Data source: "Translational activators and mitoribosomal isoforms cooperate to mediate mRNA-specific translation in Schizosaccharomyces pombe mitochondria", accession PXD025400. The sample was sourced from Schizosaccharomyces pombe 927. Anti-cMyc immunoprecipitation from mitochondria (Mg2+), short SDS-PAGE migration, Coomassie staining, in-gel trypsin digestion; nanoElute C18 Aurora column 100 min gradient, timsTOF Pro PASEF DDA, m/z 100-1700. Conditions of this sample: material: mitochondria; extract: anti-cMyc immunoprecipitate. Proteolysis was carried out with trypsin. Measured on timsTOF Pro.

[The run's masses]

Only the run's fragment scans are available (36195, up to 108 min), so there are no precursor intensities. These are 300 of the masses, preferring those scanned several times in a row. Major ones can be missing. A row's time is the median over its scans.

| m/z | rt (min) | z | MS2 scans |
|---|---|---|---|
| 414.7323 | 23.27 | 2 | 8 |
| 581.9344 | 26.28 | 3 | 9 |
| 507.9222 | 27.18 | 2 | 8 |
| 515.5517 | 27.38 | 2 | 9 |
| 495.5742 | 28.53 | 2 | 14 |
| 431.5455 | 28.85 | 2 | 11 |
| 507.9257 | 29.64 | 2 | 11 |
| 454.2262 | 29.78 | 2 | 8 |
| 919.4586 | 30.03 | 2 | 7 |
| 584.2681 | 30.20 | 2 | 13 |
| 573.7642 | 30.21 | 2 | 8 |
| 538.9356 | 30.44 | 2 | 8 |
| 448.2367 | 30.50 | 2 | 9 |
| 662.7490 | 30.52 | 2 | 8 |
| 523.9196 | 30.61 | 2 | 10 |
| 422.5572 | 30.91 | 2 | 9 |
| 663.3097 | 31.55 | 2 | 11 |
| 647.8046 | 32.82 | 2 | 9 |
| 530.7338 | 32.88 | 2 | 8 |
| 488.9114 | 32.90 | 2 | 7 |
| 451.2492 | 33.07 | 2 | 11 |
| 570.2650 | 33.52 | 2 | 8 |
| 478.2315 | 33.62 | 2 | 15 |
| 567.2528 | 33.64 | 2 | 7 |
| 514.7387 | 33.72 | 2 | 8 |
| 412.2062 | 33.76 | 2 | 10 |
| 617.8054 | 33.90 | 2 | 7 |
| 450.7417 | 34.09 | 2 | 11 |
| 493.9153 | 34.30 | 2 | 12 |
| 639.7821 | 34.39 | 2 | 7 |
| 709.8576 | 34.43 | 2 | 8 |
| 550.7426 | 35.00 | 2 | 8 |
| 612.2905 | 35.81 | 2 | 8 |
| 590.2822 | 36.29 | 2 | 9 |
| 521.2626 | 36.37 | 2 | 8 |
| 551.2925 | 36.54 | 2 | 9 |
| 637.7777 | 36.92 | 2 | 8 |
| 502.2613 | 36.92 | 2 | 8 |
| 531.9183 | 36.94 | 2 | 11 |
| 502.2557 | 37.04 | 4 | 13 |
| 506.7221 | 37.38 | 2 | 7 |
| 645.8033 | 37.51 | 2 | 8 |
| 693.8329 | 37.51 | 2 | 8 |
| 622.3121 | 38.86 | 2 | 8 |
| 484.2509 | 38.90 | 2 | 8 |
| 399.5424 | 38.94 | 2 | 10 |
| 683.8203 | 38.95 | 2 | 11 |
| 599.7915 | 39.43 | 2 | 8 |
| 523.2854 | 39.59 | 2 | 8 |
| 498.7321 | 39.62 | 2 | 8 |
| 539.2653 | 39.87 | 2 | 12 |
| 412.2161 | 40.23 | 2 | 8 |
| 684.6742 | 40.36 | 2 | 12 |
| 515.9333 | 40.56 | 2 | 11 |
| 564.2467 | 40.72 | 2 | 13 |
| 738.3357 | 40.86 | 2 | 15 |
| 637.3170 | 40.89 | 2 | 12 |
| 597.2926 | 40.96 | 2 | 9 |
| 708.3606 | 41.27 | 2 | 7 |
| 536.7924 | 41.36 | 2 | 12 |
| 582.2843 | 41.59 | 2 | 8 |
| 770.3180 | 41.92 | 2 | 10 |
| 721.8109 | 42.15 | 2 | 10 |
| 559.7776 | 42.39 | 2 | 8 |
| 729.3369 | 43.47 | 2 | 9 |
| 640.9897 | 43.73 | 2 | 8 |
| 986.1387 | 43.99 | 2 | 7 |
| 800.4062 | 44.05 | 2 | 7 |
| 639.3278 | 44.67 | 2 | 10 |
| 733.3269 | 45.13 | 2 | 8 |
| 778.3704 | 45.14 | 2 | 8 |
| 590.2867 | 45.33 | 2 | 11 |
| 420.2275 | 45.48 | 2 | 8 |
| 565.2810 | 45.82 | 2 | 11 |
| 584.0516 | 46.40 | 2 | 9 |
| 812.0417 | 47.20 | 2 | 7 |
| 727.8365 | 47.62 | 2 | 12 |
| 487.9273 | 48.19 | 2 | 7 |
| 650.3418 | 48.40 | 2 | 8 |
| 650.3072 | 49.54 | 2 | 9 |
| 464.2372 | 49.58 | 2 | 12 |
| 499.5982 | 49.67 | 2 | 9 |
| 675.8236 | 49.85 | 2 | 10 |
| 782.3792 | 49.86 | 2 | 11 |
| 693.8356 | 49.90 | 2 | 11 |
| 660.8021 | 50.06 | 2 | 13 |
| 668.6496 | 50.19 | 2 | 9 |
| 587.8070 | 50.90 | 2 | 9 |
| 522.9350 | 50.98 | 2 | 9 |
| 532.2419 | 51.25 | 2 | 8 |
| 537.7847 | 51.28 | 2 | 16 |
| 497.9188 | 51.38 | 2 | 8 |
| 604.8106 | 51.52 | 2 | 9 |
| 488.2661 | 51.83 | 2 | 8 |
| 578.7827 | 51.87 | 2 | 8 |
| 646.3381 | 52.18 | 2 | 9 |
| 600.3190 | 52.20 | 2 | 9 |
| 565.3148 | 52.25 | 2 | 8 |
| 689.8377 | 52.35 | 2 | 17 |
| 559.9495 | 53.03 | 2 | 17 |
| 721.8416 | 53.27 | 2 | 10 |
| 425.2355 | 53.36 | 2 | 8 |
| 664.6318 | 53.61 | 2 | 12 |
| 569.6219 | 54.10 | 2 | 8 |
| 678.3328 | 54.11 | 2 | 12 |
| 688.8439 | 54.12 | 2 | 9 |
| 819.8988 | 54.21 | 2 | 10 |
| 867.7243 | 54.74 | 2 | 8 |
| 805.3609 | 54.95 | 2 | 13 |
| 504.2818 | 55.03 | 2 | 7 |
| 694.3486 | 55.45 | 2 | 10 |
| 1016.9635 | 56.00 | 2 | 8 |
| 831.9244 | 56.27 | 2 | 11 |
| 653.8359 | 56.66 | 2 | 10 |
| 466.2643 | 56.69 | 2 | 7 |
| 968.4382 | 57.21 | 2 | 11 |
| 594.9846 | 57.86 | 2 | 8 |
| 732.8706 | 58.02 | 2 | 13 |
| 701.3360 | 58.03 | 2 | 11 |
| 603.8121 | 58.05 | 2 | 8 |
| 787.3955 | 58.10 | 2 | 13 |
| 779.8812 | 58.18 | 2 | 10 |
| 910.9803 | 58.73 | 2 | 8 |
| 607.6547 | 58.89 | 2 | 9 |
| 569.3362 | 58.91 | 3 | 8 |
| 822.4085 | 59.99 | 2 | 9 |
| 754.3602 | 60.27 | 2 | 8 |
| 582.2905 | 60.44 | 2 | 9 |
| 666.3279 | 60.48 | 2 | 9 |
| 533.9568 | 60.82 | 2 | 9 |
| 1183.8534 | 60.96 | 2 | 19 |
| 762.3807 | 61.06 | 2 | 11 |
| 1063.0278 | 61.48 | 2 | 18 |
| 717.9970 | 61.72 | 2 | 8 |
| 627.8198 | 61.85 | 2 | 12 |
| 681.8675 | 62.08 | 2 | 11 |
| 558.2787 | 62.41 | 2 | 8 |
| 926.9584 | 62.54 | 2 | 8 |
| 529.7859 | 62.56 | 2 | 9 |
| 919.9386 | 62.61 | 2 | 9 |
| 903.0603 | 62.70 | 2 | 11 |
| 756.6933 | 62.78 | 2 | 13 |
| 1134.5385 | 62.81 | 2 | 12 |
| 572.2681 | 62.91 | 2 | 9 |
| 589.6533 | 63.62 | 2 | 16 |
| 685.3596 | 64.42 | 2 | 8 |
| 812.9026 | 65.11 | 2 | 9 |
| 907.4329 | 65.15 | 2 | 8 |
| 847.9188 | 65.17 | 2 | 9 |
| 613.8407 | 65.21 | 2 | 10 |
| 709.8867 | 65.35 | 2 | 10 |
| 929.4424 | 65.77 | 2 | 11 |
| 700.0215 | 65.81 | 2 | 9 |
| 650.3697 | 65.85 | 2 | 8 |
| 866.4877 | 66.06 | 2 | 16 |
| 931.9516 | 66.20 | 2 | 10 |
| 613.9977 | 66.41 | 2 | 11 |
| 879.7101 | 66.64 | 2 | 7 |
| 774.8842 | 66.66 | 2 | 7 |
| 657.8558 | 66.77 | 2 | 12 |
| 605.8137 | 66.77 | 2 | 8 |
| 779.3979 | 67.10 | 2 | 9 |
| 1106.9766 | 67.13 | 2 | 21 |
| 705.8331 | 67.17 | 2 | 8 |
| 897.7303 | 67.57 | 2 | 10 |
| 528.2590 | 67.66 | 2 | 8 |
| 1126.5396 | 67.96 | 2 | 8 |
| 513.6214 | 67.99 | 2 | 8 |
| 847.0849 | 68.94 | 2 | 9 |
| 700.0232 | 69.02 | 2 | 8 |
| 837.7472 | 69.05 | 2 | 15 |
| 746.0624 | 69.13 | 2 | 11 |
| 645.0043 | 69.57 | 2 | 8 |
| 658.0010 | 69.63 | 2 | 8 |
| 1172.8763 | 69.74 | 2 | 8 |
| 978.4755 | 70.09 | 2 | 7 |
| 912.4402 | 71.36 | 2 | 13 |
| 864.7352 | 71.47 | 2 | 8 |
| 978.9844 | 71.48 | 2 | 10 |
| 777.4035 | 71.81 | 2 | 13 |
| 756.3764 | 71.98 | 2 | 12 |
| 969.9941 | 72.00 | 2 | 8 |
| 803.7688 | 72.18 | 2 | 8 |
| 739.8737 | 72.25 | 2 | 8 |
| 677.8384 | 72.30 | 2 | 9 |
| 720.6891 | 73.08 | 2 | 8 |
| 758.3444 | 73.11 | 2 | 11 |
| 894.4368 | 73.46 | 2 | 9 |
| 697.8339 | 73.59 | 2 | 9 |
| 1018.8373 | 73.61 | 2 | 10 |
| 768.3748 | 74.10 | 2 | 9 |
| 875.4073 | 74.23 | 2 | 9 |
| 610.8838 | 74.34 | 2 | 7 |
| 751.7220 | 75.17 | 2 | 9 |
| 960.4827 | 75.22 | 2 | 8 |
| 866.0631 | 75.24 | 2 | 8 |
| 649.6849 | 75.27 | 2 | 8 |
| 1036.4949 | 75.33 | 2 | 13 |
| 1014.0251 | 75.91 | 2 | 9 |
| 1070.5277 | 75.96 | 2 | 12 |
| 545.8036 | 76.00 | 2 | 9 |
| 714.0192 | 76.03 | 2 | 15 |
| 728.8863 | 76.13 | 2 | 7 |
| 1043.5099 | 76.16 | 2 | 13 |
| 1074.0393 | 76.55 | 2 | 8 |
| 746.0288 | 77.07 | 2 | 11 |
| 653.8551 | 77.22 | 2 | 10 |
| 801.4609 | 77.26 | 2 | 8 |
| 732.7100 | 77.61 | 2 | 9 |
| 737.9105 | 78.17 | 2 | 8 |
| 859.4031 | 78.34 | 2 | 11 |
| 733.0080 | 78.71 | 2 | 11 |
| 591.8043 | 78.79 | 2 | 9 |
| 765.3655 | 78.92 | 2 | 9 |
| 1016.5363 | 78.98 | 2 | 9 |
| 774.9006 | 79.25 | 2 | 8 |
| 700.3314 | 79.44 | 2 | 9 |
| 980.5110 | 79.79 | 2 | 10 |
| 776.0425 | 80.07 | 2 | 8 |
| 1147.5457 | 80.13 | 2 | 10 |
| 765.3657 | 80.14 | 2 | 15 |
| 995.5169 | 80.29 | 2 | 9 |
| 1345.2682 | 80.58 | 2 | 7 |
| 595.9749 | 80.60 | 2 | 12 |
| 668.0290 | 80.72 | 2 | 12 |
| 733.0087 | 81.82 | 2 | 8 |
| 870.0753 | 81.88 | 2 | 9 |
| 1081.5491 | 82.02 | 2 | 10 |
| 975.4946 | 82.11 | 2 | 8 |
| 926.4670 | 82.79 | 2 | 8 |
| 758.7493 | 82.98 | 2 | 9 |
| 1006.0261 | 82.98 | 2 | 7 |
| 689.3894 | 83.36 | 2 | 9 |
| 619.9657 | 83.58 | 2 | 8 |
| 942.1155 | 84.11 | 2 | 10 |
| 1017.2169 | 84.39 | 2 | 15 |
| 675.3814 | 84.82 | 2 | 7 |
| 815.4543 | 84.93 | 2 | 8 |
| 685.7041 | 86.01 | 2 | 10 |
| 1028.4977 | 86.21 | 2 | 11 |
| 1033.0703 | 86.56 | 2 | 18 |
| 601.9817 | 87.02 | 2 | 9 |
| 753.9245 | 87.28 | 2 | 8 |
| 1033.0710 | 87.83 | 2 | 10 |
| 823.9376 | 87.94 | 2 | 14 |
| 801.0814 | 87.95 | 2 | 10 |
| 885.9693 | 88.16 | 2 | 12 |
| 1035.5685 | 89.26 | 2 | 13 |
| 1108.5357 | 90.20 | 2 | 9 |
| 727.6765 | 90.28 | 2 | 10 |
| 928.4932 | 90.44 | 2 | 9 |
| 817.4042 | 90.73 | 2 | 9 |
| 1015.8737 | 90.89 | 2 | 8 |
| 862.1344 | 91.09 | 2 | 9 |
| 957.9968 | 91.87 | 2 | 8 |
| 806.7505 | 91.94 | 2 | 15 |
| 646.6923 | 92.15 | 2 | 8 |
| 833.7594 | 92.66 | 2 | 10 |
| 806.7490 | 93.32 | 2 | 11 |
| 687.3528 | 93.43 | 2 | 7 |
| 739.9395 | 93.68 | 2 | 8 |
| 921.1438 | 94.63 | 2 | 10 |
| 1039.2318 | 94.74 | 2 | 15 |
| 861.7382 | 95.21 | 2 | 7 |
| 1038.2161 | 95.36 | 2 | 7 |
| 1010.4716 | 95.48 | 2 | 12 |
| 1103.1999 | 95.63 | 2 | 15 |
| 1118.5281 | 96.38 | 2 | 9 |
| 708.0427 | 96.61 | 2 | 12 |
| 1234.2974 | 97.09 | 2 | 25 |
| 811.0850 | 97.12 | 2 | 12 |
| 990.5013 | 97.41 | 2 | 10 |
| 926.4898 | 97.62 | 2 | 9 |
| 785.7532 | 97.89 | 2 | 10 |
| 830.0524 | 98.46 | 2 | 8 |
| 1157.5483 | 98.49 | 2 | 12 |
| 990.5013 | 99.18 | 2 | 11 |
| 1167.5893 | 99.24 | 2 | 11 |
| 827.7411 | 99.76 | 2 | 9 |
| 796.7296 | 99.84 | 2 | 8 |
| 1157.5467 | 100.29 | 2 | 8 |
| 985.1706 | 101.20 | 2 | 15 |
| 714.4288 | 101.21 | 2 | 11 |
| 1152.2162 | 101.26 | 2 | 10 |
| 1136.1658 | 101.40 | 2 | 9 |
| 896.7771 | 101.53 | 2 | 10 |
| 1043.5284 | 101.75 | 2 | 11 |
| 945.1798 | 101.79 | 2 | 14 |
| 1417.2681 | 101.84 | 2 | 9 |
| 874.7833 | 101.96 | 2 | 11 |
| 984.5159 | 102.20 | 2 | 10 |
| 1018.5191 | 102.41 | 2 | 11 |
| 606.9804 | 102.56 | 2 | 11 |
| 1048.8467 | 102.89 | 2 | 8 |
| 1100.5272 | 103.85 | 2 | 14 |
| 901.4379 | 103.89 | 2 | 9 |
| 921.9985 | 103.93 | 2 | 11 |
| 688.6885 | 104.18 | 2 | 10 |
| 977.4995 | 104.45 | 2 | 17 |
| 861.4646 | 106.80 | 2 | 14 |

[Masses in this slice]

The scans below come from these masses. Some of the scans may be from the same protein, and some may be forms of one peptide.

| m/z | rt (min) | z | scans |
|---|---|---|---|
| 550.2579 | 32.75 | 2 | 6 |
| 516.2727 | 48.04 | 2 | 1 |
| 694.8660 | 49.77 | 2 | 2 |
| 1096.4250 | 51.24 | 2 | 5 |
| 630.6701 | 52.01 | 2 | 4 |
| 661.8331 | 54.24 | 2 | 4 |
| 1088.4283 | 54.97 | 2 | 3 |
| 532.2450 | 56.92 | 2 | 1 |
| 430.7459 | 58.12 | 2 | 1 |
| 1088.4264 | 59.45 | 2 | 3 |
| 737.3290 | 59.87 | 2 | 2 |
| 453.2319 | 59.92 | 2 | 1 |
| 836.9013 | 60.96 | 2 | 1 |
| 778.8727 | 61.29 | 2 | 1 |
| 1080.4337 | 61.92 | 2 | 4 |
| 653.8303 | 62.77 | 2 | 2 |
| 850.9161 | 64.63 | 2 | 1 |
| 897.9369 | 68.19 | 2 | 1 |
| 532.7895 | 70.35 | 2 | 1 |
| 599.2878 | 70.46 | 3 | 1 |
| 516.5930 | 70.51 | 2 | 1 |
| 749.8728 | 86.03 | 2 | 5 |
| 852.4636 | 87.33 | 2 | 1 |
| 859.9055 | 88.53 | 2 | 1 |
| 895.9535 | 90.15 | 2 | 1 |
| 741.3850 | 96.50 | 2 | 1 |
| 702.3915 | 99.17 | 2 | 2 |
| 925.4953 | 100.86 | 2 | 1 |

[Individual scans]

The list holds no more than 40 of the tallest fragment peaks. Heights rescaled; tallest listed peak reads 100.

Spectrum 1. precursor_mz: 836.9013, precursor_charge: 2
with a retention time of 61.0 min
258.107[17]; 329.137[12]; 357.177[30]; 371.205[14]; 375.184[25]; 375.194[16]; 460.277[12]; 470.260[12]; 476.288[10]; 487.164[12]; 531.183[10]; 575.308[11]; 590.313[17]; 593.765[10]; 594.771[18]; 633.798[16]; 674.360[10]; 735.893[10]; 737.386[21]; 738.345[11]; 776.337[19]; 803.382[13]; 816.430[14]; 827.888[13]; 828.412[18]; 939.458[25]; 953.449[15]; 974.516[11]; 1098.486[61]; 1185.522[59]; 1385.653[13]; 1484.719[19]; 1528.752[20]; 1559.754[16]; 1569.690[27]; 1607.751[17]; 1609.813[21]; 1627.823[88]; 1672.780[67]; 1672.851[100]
Interpretation: TSVSISC[Carbamidomethyl]SNFDSQIK (very strong)
From: Protein transport protein sec39 (sec39, O14266)
Ions assigned:
m/z 590.313: y5
m/z 737.386: y6
m/z 1098.486: y9
m/z 1185.522: y10
m/z 1385.653: y12
m/z 1484.719: y13
m/z 375.184: b4
m/z 575.308: b6
m/z 357.177: b4-H2O
m/z 470.260: b5-H2O
m/z 827.888: p-H2O++
m/z 1672.780: p

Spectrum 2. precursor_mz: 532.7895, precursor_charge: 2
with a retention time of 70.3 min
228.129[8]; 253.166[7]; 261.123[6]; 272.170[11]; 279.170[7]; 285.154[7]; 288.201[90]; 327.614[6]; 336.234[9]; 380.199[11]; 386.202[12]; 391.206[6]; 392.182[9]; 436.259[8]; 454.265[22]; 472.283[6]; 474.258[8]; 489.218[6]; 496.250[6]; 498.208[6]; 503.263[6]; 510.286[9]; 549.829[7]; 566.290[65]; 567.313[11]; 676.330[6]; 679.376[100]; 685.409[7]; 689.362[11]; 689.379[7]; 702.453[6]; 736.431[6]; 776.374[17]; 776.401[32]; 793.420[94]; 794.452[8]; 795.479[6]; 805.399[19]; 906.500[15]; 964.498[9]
Interpretation: TGLNIYDIR (very strong)
From: Carboxypeptidase Y (cpy1, O13849)
Ions assigned:
m/z 288.201: y2
m/z 566.290: y4
m/z 679.376: y5
m/z 793.420: y6
m/z 906.500: y7
m/z 386.202: b4
m/z 285.154: int(GLN)
m/z 392.182: int(IYD)

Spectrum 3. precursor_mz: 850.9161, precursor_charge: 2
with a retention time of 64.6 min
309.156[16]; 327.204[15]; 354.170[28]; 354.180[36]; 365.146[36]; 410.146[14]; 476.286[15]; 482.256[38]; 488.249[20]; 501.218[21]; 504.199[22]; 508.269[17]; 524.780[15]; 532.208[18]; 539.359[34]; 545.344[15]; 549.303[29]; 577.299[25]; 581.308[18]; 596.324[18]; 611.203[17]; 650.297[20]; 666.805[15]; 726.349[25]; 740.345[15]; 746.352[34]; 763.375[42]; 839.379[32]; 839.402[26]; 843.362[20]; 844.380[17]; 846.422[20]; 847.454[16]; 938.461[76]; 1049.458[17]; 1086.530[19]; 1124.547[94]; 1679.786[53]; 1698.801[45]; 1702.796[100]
Interpretation: VLNSYWVNQDATYK (strong)
From: Large ribosomal subunit protein eL15A (rpl15, O74895) (or a close relative)
Ions assigned:
m/z 482.256: y4
m/z 839.379: y7
m/z 938.461: y8
m/z 1124.547: y9
m/z 327.204: b3
m/z 577.299: b5
m/z 763.375: b6
m/z 746.352: b6-NH3
m/z 1086.530: b9-H2O
m/z 549.303: a5
m/z 365.146: int(NSY)

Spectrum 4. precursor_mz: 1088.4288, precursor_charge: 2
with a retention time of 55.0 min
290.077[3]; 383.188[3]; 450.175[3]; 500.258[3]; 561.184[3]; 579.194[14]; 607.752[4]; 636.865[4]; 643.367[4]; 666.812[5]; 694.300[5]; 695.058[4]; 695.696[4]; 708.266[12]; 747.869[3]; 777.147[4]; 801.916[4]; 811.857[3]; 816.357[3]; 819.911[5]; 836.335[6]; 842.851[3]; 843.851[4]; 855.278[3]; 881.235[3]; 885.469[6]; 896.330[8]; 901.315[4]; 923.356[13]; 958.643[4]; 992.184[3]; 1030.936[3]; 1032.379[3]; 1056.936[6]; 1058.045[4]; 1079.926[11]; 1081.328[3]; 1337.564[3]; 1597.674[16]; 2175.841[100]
Interpretation: MAC[Carbamidomethyl]ESPYGPIM[Oxidation]SQEEC[Carbamidomethyl]DR (strong)
From: Carboxypeptidase Y (cpy1, O13849)
Ions assigned:
m/z 450.175: y3
m/z 708.266: y5
m/z 836.335: y6
m/z 923.356: y7
m/z 1337.564: y11
m/z 1597.674: y13
m/z 842.851: y14++
m/z 579.194: b5
m/z 896.330: b8
m/z 561.184: b5-H2O
m/z 1079.926: p-NH3++

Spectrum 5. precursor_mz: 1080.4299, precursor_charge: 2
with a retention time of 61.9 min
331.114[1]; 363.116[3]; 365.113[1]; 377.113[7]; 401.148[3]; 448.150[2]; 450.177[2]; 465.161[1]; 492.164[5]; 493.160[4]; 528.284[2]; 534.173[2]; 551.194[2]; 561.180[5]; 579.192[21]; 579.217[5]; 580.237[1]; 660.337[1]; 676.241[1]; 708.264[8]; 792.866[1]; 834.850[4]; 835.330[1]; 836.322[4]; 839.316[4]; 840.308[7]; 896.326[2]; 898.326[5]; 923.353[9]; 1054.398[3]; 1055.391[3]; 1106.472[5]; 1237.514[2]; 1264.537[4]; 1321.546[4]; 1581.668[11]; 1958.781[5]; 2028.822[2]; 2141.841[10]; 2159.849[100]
Compared with scan 4, this peptide measures about 16.00 Da lighter. Shared peaks include that scan's b5, b8, y3, y5, y6 and y7. Shifted by that mass, divided by the ion's charge: that scan's y11 to 1321.546, y14++ to 834.850.
Interpretation: MAC[Carbamidomethyl]ESPYGPIMSQEEC[Carbamidomethyl]DR (very strong)
From: Carboxypeptidase Y (cpy1, O13849)
Ions assigned:
m/z 450.177: y3
m/z 579.217: y4
m/z 708.264: y5
m/z 836.322: y6
m/z 923.353: y7
m/z 1054.398: y8
m/z 1264.537: y10
m/z 1321.546: y11
m/z 834.850: y14++
m/z 2028.822: y17
m/z 363.116: b3
m/z 492.164: b4
m/z 579.192: b5
m/z 676.241: b6
m/z 839.316: b7
m/z 896.326: b8
m/z 1106.472: b10
m/z 1237.514: b11
m/z 1581.668: b14
m/z 561.180: b5-H2O
m/z 551.194: a5
m/z 2159.849: p
m/z 377.113: int(C[Carbamidomethyl]ES)
m/z 448.150: int(AC[Carbamidomethyl]ES)
m/z 528.284: int(PYGPI)

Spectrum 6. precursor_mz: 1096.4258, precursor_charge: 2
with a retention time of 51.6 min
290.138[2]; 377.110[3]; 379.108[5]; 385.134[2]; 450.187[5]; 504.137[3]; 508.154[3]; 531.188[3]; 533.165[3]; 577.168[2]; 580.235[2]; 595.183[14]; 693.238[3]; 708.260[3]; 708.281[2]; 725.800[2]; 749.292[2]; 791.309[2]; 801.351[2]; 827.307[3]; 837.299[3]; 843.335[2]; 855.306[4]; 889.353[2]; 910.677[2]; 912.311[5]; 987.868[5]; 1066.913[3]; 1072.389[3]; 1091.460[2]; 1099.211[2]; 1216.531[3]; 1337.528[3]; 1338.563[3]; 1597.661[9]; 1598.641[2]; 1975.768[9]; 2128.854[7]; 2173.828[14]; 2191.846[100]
Compared with scan 4, the neutral mass is about 15.99 Da heavier. Recurring here: scan 4's y5 and y13. Shifted by that mass: that scan's b5 to 595.183, b8 to 912.311.
Interpretation: M[Oxidation]AC[Carbamidomethyl]ESPYGPIM[Oxidation]SQEEC[Carbamidomethyl]DR (strong)
From: Carboxypeptidase Y (cpy1, O13849)
Ions assigned:
m/z 708.260: y5
m/z 1337.528: y11
m/z 1597.661: y13
m/z 379.108: b3
m/z 508.154: b4
m/z 595.183: b5
m/z 855.306: b7
m/z 912.311: b8
m/z 1216.531: y10-CH4SO
m/z 531.188: b5-CH4SO
m/z 577.168: b5-H2O
m/z 837.299: b7-H2O
m/z 827.307: a7
m/z 2191.846: p

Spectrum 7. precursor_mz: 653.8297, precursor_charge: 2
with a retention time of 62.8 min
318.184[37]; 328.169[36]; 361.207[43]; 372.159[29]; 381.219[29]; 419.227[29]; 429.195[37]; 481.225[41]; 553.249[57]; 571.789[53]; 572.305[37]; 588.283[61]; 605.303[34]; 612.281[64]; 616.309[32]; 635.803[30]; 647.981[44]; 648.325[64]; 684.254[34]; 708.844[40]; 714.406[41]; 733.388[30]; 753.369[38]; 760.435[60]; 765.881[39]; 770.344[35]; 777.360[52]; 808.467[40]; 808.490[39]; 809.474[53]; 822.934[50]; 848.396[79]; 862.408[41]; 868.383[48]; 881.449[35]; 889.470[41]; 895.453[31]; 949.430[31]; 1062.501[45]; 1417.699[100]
Interpretation: LMTLAEASEDVK (strong)
From: Protein transport protein sec39 (sec39, O14266)
Ions assigned:
m/z 361.207: y3
m/z 648.325: y6
m/z 777.360: y7
m/z 848.396: y8
m/z 588.283: y11-H2O++
m/z 328.169: b3-H2O
m/z 318.184: a3

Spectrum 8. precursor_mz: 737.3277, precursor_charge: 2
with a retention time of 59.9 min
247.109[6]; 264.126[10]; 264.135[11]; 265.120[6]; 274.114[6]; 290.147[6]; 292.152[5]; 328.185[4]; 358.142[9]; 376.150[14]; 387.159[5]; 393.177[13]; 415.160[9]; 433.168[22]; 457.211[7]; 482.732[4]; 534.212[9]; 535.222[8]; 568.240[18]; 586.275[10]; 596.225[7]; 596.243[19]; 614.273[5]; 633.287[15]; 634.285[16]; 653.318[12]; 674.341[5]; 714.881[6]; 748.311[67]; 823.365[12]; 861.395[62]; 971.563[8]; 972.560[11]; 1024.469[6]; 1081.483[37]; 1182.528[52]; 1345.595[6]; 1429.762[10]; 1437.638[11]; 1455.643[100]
Interpretation: QYTGYLDVEDDR (very strong)
From: Carboxypeptidase Y (cpy1, O13849)
Ions assigned:
m/z 290.147: y2
m/z 534.212: y4
m/z 633.287: y5
m/z 748.311: y6
m/z 861.395: y7
m/z 1024.469: y8
m/z 1081.483: y9
m/z 1182.528: y10
m/z 1345.595: y11
m/z 393.177: b3
m/z 387.159: y3-H2O
m/z 376.150: b3-NH3
m/z 433.168: b4-NH3
m/z 596.243: b5-NH3
m/z 823.365: b7-H2O
m/z 264.135: a2
m/z 247.109: int(YT-H2O)
m/z 265.120: int(YT)
m/z 328.185: int(LDV)

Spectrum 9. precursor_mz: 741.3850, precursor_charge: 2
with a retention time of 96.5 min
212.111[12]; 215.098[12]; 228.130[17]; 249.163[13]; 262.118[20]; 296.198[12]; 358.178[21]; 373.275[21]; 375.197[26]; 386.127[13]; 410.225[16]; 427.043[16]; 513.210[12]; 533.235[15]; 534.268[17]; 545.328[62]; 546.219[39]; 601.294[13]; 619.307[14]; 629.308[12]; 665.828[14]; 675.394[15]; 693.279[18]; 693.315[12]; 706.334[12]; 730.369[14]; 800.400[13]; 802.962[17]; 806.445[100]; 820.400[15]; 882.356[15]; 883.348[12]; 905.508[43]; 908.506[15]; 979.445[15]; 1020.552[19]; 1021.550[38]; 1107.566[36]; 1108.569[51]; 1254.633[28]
Interpretation: LNFSDVNFGDLLK (very strong)
From: Protein transport protein sec39 (sec39, O14266)
Ions assigned:
m/z 373.275: y3
m/z 545.328: y5
m/z 806.445: y7
m/z 905.508: y8
m/z 1020.552: y9
m/z 1107.566: y10
m/z 1254.633: y11
m/z 228.130: b2
m/z 375.197: b3
m/z 619.307: y11-NH3++
m/z 358.178: b3-NH3
m/z 262.118: int(NF)

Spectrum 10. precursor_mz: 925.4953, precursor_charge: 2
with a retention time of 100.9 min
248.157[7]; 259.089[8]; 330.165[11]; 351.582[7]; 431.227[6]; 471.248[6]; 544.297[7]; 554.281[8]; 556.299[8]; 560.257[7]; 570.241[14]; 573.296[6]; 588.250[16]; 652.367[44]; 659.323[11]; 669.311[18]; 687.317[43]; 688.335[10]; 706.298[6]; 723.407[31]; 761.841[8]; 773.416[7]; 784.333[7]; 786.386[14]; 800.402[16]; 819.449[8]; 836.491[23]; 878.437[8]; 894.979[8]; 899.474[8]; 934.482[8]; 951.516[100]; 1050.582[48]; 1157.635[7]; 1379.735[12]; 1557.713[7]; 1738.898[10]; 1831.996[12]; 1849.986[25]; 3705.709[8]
Interpretation: IVEETDLVDLAYQLTK (very strong)
From: Protein transport protein sec39 (sec39, O14266)
Ions assigned:
m/z 248.157: y2
m/z 652.367: y5
m/z 723.407: y6
m/z 836.491: y7
m/z 951.516: y8
m/z 1050.582: y9
m/z 1379.735: y12
m/z 471.248: b4
m/z 687.317: b6
m/z 800.402: b7
m/z 899.474: b8
m/z 819.449: y7-NH3
m/z 934.482: y8-NH3
m/z 554.281: b5-H2O
m/z 669.311: b6-H2O
m/z 659.323: a6
m/z 1849.986: p
m/z 330.165: int(TDL)

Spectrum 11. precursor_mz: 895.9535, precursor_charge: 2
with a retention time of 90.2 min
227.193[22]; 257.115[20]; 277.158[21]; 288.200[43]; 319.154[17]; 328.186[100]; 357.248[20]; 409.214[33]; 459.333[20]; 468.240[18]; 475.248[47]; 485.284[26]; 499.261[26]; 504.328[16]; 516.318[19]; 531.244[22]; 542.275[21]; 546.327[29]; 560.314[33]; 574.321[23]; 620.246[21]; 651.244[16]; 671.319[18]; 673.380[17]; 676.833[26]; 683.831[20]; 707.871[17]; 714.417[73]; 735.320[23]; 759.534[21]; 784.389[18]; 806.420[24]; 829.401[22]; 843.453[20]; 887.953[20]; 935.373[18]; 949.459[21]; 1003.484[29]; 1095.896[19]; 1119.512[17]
Interpretation: VLDVFVDC[Carbamidomethyl]EPTIDLR (very strong)
From: Protein transport protein sec39 (sec39, O14266)
Ions assigned:
m/z 288.200: y2
m/z 516.318: y4
m/z 714.417: y6
m/z 843.453: y7
m/z 1003.484: y8
m/z 328.186: b3
m/z 574.321: b5
m/z 673.380: b6
m/z 546.327: a5

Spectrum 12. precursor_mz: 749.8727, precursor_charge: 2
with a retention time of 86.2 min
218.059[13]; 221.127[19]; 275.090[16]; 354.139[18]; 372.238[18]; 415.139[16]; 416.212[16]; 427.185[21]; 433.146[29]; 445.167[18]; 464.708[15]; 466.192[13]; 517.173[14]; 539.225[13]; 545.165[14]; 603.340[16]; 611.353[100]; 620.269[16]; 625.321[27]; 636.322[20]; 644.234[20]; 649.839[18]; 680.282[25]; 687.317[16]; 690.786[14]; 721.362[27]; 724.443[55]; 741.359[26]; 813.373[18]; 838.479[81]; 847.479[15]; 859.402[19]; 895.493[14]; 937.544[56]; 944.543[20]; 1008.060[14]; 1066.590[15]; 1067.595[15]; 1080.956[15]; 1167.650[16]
Interpretation: GC[Carbamidomethyl]NTEVNIGFLFK (very strong)
From: Carboxypeptidase Y (cpy1, O13849)
Ions assigned:
m/z 611.353: y5
m/z 724.443: y6
m/z 838.479: y7
m/z 937.544: y8
m/z 1066.590: y9
m/z 1167.650: y10
m/z 721.362: y12++
m/z 218.059: b2
m/z 433.146: b4
m/z 415.139: b4-H2O
m/z 545.165: b5-NH3
m/z 644.234: b6-NH3
m/z 741.359: p-NH3++
m/z 1067.595: y9 iso1

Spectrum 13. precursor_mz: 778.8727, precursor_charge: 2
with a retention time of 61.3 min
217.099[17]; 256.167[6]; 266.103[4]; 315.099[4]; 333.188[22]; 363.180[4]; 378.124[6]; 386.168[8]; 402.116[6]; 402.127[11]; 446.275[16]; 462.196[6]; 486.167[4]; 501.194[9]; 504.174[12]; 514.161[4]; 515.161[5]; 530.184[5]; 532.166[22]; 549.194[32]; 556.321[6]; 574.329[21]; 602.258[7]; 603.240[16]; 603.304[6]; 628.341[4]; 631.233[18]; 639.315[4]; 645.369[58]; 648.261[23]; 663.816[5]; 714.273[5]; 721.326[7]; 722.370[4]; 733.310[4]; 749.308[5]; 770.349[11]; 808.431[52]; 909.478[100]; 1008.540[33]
Interpretation: FDDGNVTYAQLASR (very strong)
From: Phosphatidylinositol 4-kinase stt4 (stt4, Q9USR3)
Ions assigned:
m/z 333.188: y3
m/z 446.275: y4
m/z 574.329: y5
m/z 645.369: y6
m/z 808.431: y7
m/z 909.478: y8
m/z 1008.540: y9
m/z 549.194: b5
m/z 648.261: b6
m/z 749.308: b7
m/z 556.321: y5-H2O
m/z 628.341: y6-NH3
m/z 532.166: b5-NH3
m/z 631.233: b6-NH3
m/z 770.349: p-NH3++
m/z 386.168: int(DGNV)
m/z 402.127: int(DDGN)

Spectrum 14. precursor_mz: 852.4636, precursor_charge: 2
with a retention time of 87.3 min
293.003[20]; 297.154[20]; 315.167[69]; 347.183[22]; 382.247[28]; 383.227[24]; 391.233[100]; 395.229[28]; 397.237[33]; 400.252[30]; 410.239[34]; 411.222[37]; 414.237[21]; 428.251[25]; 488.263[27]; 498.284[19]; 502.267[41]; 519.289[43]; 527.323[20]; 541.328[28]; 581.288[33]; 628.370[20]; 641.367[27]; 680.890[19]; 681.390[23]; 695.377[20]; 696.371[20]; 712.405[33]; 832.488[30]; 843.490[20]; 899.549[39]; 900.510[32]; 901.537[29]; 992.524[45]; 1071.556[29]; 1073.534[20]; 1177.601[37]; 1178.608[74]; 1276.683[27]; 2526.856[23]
Interpretation: LNSLVNAC[Carbamidomethyl]SLIQPFK (very strong)
From: Protein transport protein sec39 (sec39, O14266)
Ions assigned:
m/z 391.233: y3
m/z 519.289: y4
m/z 832.488: y7
m/z 992.524: y8
m/z 1177.601: y10
m/z 1276.683: y11
m/z 695.377: y12++
m/z 315.167: b3
m/z 428.251: b4
m/z 527.323: b5
m/z 641.367: b6
m/z 712.405: b7
m/z 502.267: y4-NH3
m/z 297.154: b3-H2O
m/z 410.239: b4-H2O
m/z 411.222: b4-NH3
m/z 414.237: int(NSLV)

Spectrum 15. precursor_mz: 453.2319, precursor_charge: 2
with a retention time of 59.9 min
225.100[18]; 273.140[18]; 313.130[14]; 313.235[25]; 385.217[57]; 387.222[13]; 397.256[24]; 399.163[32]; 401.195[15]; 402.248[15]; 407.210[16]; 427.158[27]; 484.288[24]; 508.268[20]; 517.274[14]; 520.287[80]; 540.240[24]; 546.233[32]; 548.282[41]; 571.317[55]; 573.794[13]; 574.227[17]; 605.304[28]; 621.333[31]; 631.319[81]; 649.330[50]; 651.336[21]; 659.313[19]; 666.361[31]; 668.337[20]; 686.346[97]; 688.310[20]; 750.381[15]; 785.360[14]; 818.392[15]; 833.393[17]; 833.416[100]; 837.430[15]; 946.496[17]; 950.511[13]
Interpretation: no reliable match

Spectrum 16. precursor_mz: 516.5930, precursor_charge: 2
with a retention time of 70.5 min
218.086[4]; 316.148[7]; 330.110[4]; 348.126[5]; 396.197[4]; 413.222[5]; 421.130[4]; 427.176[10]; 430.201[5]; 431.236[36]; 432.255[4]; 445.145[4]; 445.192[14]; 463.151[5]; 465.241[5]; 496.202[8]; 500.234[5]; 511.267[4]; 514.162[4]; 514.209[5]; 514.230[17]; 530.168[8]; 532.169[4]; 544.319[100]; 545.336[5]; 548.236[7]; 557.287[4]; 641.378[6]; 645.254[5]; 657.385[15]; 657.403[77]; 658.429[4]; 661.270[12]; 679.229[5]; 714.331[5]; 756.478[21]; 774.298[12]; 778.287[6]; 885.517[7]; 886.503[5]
Interpretation: unknown

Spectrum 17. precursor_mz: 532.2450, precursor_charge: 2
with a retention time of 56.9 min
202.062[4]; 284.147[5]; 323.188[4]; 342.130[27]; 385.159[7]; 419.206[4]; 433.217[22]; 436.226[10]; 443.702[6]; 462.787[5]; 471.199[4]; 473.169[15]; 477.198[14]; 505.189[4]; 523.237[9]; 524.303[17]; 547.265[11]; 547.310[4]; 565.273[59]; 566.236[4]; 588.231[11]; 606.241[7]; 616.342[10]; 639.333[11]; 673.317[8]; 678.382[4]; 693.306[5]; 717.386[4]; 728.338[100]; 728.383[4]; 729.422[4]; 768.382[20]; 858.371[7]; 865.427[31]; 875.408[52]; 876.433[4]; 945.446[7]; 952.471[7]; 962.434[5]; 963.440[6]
Interpretation: TSFYENFR (very strong)
From: Protein transport protein sec39 (sec39, O14266)
Ions assigned:
m/z 436.226: y3
m/z 565.273: y4
m/z 728.338: y5
m/z 875.408: y6
m/z 962.434: y7
m/z 419.206: y3-NH3
m/z 547.265: y4-H2O
m/z 858.371: y6-NH3
m/z 523.237: p-H2O++
m/z 963.440: y7 iso1

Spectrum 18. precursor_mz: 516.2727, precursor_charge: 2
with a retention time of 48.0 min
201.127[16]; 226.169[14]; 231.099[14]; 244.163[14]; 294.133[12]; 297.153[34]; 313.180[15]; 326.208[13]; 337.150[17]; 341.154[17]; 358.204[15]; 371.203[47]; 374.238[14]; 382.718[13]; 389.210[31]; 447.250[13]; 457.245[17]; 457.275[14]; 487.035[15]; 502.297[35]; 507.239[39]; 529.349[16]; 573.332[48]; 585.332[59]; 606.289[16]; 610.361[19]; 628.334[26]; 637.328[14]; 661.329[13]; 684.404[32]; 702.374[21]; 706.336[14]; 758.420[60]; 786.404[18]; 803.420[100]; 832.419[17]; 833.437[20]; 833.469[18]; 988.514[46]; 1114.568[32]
Interpretation: DITEAIQNK (very strong)
From: Protein transport protein sec39 (sec39, O14266)
Ions assigned:
m/z 389.210: y3
m/z 502.297: y4
m/z 573.332: y5
m/z 702.374: y6
m/z 803.420: y7
m/z 371.203: y3-H2O
m/z 786.404: y7-NH3

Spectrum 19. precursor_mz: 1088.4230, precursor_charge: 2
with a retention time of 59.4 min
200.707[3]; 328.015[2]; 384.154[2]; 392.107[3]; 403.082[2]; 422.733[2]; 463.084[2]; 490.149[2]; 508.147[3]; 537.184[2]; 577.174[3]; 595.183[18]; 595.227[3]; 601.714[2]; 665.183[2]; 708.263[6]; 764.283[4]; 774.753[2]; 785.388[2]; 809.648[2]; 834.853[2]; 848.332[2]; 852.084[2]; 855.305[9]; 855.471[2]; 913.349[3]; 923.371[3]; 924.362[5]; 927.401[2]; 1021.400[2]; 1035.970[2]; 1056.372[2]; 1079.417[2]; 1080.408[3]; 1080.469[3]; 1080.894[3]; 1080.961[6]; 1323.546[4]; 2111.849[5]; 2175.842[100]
Against scan 6, the neutral mass is about 16.01 Da lighter. Recurring here: that scan's b4, b5, b7 and y5.
Interpretation: M[Oxidation]AC[Carbamidomethyl]ESPYGPIMSQEEC[Carbamidomethyl]DR (weak)
From: Carboxypeptidase Y (cpy1, O13849), if the peptide is right
Ions assigned:
m/z 708.263: y5
m/z 834.853: y14++
m/z 508.147: b4
m/z 595.183: b5
m/z 855.305: b7
m/z 490.149: b4-H2O
m/z 577.174: b5-H2O
m/z 1079.417: p-H2O++
m/z 2175.842: p

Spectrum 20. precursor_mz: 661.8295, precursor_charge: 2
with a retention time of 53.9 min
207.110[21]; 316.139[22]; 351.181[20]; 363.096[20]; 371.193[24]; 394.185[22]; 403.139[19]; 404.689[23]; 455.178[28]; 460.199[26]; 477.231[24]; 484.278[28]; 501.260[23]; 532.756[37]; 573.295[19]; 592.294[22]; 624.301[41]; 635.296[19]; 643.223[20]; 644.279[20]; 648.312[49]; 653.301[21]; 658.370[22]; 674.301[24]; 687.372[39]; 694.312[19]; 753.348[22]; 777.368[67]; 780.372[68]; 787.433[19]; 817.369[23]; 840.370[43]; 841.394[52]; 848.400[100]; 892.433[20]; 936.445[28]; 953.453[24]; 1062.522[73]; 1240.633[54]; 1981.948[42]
Compared with scan 7, the neutral mass is about 16.00 Da heavier. Recurring here: scan 7's y6, y7 and y8.
Interpretation: LM[Oxidation]TLAEASEDVK (strong)
From: Protein transport protein sec39 (sec39, O14266)
Ions assigned:
m/z 648.312: y6
m/z 777.368: y7
m/z 848.400: y8
m/z 1062.522: y10
Another precursor seems to contribute: LEQLSEFNSEK, 2+, precursor 662.33. Ions: b3 371.193, y4 477.231, b4 484.278, y5 624.301, y7 840.370, y8 953.453

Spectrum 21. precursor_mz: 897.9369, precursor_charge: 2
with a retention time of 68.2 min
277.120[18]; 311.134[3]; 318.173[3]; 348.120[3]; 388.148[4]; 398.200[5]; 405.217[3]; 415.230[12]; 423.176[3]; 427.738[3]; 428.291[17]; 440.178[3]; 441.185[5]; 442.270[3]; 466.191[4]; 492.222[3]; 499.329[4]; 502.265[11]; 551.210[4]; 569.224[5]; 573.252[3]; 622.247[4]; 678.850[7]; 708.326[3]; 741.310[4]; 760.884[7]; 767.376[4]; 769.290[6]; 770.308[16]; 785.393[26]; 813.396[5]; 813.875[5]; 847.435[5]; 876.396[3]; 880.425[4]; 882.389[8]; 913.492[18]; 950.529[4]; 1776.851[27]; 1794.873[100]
Interpretation: EFYEAELKPWSPNGK (very strong)
From: Carboxypeptidase Y (cpy1, O13849)
Ions assigned:
m/z 318.173: y3
m/z 415.230: y4
m/z 502.265: y5
m/z 785.393: y7
m/z 913.492: y8
m/z 277.120: b2
m/z 440.178: b3
m/z 569.224: b4
m/z 769.290: b6
m/z 882.389: b7
m/z 398.200: y4-NH3
m/z 767.376: y7-H2O
m/z 551.210: b4-H2O
m/z 622.247: b5-H2O
m/z 741.310: a6
m/z 1794.873: p

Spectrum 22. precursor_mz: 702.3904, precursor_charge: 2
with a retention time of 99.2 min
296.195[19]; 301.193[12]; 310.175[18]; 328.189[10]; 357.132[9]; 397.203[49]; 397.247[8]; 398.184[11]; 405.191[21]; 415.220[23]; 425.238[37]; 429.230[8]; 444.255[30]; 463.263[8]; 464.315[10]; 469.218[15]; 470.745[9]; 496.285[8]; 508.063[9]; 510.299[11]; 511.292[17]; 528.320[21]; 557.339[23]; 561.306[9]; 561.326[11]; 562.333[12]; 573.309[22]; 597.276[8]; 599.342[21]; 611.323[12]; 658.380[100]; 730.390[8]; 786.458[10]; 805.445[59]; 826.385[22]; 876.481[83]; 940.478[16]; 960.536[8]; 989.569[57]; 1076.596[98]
Interpretation: DVISLAFPVLDSK (very strong)
From: Protein transport protein sec39 (sec39, O14266)
Ions assigned:
m/z 561.326: y5
m/z 658.380: y6
m/z 805.445: y7
m/z 876.481: y8
m/z 989.569: y9
m/z 1076.596: y10
m/z 328.189: b3
m/z 415.220: b4
m/z 599.342: b6
m/z 310.175: b3-H2O
m/z 510.299: b5-H2O
m/z 425.238: int(PVLD)

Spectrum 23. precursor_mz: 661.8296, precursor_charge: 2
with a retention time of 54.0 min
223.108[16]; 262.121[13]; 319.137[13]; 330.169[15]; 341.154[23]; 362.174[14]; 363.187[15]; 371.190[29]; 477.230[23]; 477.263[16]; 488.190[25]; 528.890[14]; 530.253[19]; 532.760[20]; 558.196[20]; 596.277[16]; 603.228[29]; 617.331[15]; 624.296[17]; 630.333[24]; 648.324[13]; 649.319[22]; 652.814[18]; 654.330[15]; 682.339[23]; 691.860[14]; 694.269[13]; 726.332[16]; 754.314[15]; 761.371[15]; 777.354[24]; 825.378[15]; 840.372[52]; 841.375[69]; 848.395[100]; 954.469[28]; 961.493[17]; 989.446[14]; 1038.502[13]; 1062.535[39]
Same precursor as scan 20 and at about the same time. The peaks in common include that scan's y6, y7, y8 and y10.
Interpretation: LM[Oxidation]TLAEASEDVK (strong)
From: Protein transport protein sec39 (sec39, O14266)
Ions assigned:
m/z 648.324: y6
m/z 777.354: y7
m/z 848.395: y8
m/z 961.493: y9
m/z 1062.535: y10
m/z 362.174: b3
m/z 596.277: y11-H2O++
m/z 652.814: p-H2O++
Another precursor seems to contribute: LEQLSEFNSEK, 2+, precursor 662.33. Ions: y3 363.187, b3 371.190, y4 477.230, y5 624.296, y7 840.372

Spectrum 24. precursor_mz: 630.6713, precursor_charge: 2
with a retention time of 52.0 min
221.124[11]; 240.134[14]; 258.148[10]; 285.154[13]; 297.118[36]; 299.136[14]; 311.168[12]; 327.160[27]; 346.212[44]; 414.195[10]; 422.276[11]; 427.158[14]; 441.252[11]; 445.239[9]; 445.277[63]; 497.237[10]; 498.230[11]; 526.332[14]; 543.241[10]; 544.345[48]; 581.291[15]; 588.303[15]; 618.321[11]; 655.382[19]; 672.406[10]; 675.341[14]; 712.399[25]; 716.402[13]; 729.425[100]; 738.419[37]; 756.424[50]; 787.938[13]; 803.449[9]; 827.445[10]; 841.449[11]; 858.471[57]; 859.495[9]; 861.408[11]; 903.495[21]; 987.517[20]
Interpretation: no peptide assigned

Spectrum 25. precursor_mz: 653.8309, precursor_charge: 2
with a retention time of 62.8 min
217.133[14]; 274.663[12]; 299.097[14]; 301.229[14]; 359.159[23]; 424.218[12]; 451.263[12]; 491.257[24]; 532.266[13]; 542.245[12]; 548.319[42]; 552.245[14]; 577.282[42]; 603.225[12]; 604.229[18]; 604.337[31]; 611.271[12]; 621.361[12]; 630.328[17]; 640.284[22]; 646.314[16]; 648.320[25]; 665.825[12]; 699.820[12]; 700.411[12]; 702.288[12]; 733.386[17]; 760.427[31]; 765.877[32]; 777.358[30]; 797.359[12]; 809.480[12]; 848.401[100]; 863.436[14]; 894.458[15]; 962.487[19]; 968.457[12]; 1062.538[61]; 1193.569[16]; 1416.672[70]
The same precursor as scan 7 and at about the same time. Recurring here: scan 7's y6, y7 and y8.
Interpretation: LMTLAEASEDVK (very strong)
From: Protein transport protein sec39 (sec39, O14266)
Ions assigned:
m/z 577.282: y5
m/z 648.320: y6
m/z 777.358: y7
m/z 848.401: y8
m/z 1062.538: y10
m/z 1193.569: y11
m/z 217.133: a2
m/z 359.159: int(AEAS)

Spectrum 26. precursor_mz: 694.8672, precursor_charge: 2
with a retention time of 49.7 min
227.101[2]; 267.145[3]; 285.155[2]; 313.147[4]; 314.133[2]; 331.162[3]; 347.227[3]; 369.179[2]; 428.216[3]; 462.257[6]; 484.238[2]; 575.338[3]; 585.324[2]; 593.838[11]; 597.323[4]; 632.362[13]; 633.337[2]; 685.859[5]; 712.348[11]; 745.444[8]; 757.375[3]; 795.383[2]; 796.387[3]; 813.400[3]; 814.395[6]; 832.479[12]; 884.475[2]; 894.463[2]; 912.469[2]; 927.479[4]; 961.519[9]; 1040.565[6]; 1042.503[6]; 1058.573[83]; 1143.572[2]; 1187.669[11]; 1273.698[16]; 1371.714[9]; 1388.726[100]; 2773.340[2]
Interpretation: DSKPESLGIDTVK (very strong)
From: Carboxypeptidase Y (cpy1, O13849)
Ions assigned:
m/z 347.227: y3
m/z 462.257: y4
m/z 575.338: y5
m/z 632.362: y6
m/z 745.444: y7
m/z 832.479: y8
m/z 961.519: y9
m/z 1058.573: y10
m/z 593.838: y11++
m/z 1273.698: y12
m/z 331.162: b3
m/z 428.216: b4
m/z 757.375: b7
m/z 814.395: b8
m/z 927.479: b9
m/z 1042.503: b10
m/z 1040.565: y10-H2O
m/z 585.324: y11-NH3++
m/z 313.147: b3-H2O
m/z 314.133: b3-NH3
m/z 796.387: b8-H2O
m/z 685.859: p-H2O++
m/z 1388.726: p
m/z 227.101: int(PE)
m/z 484.238: int(PESLG)
m/z 597.323: int(PESLGI)

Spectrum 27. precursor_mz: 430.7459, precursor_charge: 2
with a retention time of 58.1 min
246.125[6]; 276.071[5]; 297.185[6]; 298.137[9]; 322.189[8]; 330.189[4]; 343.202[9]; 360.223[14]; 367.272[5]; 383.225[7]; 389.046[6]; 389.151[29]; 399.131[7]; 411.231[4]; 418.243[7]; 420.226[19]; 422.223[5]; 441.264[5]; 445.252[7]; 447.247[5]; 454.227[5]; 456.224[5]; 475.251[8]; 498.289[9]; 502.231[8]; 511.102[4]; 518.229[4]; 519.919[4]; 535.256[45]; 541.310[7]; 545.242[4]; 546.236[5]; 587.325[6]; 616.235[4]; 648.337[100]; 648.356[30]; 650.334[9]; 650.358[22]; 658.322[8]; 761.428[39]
Interpretation: VLIDC[Carbamidomethyl]LK (very strong)
From: Protein transport protein sec39 (sec39, O14266)
Ions assigned:
m/z 420.226: y3
m/z 535.256: y4
m/z 648.337: y5
m/z 761.428: y6
m/z 441.264: b4
m/z 518.229: y4-NH3
m/z 389.151: int(IDC[Carbamidomethyl])
m/z 502.231: int(LIDC[Carbamidomethyl])

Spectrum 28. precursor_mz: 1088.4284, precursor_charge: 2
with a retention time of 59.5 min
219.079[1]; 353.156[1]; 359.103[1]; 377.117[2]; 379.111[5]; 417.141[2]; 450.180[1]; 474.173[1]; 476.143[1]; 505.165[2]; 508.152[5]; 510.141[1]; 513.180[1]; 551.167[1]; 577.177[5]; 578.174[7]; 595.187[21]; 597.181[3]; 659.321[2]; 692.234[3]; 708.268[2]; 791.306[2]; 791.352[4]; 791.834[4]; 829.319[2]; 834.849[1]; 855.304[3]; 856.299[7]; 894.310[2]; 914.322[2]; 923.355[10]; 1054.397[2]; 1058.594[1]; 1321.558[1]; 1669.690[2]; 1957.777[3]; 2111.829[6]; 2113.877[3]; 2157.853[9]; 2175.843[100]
The same precursor as scan 4, but 5 min later. A modification may sit on another residue here, which would move the fragments between the two sites. The peaks in common include scan 4's y3, y5 and y7.
Interpretation: M[Oxidation]AC[Carbamidomethyl]ESPYGPIMSQEEC[Carbamidomethyl]DR (very strong)
From: Carboxypeptidase Y (cpy1, O13849)
Ions assigned:
m/z 450.180: y3
m/z 708.268: y5
m/z 923.355: y7
m/z 1054.397: y8
m/z 1321.558: y11
m/z 791.352: y13++
m/z 834.849: y14++
m/z 1957.777: y16
m/z 219.079: b2
m/z 379.111: b3
m/z 508.152: b4
m/z 595.187: b5
m/z 692.234: b6
m/z 855.304: b7
m/z 577.177: b5-H2O
m/z 791.306: b7-CH4SO
m/z 894.310: b8-H2O
m/z 2175.843: p
m/z 659.321: int(PYGPIM)

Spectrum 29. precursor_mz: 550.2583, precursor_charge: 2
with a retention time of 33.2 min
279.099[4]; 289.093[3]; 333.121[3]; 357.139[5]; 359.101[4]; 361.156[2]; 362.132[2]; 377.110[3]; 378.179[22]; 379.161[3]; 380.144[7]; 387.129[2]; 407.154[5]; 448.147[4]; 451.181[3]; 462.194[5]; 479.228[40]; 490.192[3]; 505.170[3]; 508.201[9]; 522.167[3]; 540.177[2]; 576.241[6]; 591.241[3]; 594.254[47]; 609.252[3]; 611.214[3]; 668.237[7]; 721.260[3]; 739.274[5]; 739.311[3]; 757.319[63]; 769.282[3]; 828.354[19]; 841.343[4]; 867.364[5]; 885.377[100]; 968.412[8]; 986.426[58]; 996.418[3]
Interpretation: ITGAYDTC[Carbamidomethyl]AK (very strong)
From: Carboxypeptidase Y (cpy1, O13849)
Ions assigned:
m/z 378.179: y3
m/z 479.228: y4
m/z 594.254: y5
m/z 757.319: y6
m/z 379.161: y6++
m/z 828.354: y7
m/z 885.377: y8
m/z 986.426: y9
m/z 361.156: y3-NH3
m/z 576.241: y5-H2O
m/z 739.311: y6-H2O
m/z 867.364: y8-H2O
m/z 968.412: y9-H2O
m/z 279.099: int(YD)
m/z 333.121: int(TC[Carbamidomethyl]A)
m/z 359.101: int(DTC[Carbamidomethyl]-H2O)
m/z 362.132: int(YDT-H2O)
m/z 377.110: int(DTC[Carbamidomethyl])
m/z 380.144: int(YDT)
m/z 407.154: int(GAYD)
m/z 448.147: int(DTC[Carbamidomethyl]A)
m/z 451.181: int(AYDT)
m/z 540.177: int(YDTC[Carbamidomethyl])

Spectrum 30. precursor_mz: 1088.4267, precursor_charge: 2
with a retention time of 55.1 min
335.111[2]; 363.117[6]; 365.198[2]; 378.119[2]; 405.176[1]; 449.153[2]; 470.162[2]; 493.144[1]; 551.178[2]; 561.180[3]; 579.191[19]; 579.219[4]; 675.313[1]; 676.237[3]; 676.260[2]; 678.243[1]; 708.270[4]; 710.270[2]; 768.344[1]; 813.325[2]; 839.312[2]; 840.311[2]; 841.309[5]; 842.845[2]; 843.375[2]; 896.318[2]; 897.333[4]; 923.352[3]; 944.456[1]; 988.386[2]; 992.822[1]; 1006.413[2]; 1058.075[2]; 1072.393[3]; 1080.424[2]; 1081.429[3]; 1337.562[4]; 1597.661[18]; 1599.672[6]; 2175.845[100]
Same precursor as scan 4 and at about the same time. Shared peaks include that scan's b5, b8, y5, y7, y11 and y14++.
Interpretation: MAC[Carbamidomethyl]ESPYGPIM[Oxidation]SQEEC[Carbamidomethyl]DR (very strong)
From: Carboxypeptidase Y (cpy1, O13849)
Ions assigned:
m/z 579.219: y4
m/z 708.270: y5
m/z 923.352: y7
m/z 1337.562: y11
m/z 842.845: y14++
m/z 363.117: b3
m/z 579.191: b5
m/z 676.237: b6
m/z 839.312: b7
m/z 896.318: b8
m/z 1597.661: b14
m/z 561.180: b5-H2O
m/z 2175.845: p
m/z 405.176: int(SPYG)
m/z 675.313: int(PYGPIM[Oxidation])

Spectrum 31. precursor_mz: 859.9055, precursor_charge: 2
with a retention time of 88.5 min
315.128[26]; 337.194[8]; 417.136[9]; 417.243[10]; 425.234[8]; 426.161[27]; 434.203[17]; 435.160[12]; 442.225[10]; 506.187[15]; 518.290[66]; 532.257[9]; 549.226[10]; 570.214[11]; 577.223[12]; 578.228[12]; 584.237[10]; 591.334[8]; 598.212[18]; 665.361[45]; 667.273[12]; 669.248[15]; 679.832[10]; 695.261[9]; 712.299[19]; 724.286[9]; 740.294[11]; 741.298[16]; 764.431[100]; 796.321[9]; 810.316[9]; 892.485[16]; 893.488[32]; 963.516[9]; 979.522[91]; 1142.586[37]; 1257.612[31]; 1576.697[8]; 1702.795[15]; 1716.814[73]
Interpretation: AAGDFDYSQVFTELR (very strong)
From: Protein transport protein sec39 (sec39, O14266)
Ions assigned:
m/z 417.243: y3
m/z 518.290: y4
m/z 665.361: y5
m/z 764.431: y6
m/z 892.485: y7
m/z 979.522: y8
m/z 1142.586: y9
m/z 1257.612: y10
m/z 1576.697: y13
m/z 315.128: b4
m/z 577.223: b6
m/z 740.294: b7
m/z 549.226: a6

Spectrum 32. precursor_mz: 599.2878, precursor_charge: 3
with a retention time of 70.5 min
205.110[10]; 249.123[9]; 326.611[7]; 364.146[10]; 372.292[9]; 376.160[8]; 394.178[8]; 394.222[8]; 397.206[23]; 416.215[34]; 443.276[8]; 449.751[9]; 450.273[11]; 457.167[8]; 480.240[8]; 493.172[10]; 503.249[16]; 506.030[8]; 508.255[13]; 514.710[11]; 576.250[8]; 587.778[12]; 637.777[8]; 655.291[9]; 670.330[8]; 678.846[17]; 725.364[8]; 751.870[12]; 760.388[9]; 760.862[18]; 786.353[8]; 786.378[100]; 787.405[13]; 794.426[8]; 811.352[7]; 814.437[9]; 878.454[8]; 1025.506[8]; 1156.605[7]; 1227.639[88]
Compared with scan 21, this peptide measures about 0.98 Da heavier. Shifted by that mass: that scan's y4 to 416.215, y5 to 503.249, y7 to 786.378.
Interpretation: EFYEAELKPWSPN[Deamidated]GK (strong)
From: Carboxypeptidase Y (cpy1, O13849)
Ions assigned:
m/z 416.215: y4
m/z 503.249: y5
m/z 786.378: y7
m/z 1156.605: y10
m/z 1227.639: y11
m/z 678.846: y12++
m/z 760.388: y13++
m/z 670.330: y12-NH3++
m/z 751.870: y13-NH3++
m/z 249.123: a2

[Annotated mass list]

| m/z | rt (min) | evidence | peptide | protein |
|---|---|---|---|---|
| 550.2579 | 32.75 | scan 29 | ITGAYDTC[Carbamidomethyl]AK | cpy1 |
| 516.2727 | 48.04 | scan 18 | DITEAIQNK | sec39 |
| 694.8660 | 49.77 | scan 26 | DSKPESLGIDTVK | cpy1 |
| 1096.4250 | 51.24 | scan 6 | M[Oxidation]AC[Carbamidomethyl]ESPYGPIM[Oxidation]SQEEC[Carbamidomethyl]DR | cpy1 |
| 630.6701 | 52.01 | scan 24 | unlabelled | - |
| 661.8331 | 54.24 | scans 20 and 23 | LM[Oxidation]TLAEASEDVK | sec39 |
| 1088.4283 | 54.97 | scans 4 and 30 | MAC[Carbamidomethyl]ESPYGPIM[Oxidation]SQEEC[Carbamidomethyl]DR | cpy1 |
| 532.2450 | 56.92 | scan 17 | TSFYENFR | sec39 |
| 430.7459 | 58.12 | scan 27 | VLIDC[Carbamidomethyl]LK | sec39 |
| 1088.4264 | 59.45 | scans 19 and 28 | M[Oxidation]AC[Carbamidomethyl]ESPYGPIMSQEEC[Carbamidomethyl]DR | cpy1 |
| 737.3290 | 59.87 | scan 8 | QYTGYLDVEDDR | cpy1 |
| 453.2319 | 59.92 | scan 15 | unlabelled | - |
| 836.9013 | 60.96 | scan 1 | TSVSISC[Carbamidomethyl]SNFDSQIK | sec39 |
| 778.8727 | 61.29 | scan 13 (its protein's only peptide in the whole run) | FDDGNVTYAQLASR | stt4 (rests on one peptide) |
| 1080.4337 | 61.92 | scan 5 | MAC[Carbamidomethyl]ESPYGPIMSQEEC[Carbamidomethyl]DR | cpy1 |
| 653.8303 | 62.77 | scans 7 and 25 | LMTLAEASEDVK | sec39 |
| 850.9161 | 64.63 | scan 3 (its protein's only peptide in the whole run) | VLNSYWVNQDATYK | rpl15 (or a close relative) (rests on one peptide) |
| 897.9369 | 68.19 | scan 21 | EFYEAELKPWSPNGK | cpy1 |
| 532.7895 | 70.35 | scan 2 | TGLNIYDIR | cpy1 |
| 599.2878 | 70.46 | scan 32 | EFYEAELKPWSPN[Deamidated]GK | cpy1 |
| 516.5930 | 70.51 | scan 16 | unlabelled | - |
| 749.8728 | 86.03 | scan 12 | GC[Carbamidomethyl]NTEVNIGFLFK | cpy1 |
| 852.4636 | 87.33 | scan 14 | LNSLVNAC[Carbamidomethyl]SLIQPFK | sec39 |
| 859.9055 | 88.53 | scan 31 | AAGDFDYSQVFTELR | sec39 |
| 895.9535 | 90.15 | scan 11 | VLDVFVDC[Carbamidomethyl]EPTIDLR | sec39 |
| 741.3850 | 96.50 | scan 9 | LNFSDVNFGDLLK | sec39 |
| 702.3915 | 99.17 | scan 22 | DVISLAFPVLDSK | sec39 |
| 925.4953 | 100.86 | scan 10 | IVEETDLVDLAYQLTK | sec39 |

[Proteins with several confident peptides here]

- Scans 1, 7, 9, 10, 11, 14, 17, 18, 20, 22, 23, 25, 27 and 31: 11 peptides of Protein transport protein sec39 (sec39, O14266). These scans cover residues 128-143, 185-197, 286-307, 357-371, 450-464, 482-496, 499-513, 564-578 and 609-620 of its 769 residues.
- Scans 2, 4, 5, 6, 8, 12, 21, 26, 28, 29, 30 and 32: 7 peptides of Carboxypeptidase Y (cpy1, O13849). These scans cover residues 575-599, 774-801, 833-841, 879-891 and 943-957 of its 1002 residues. Scan 19 may belong here too.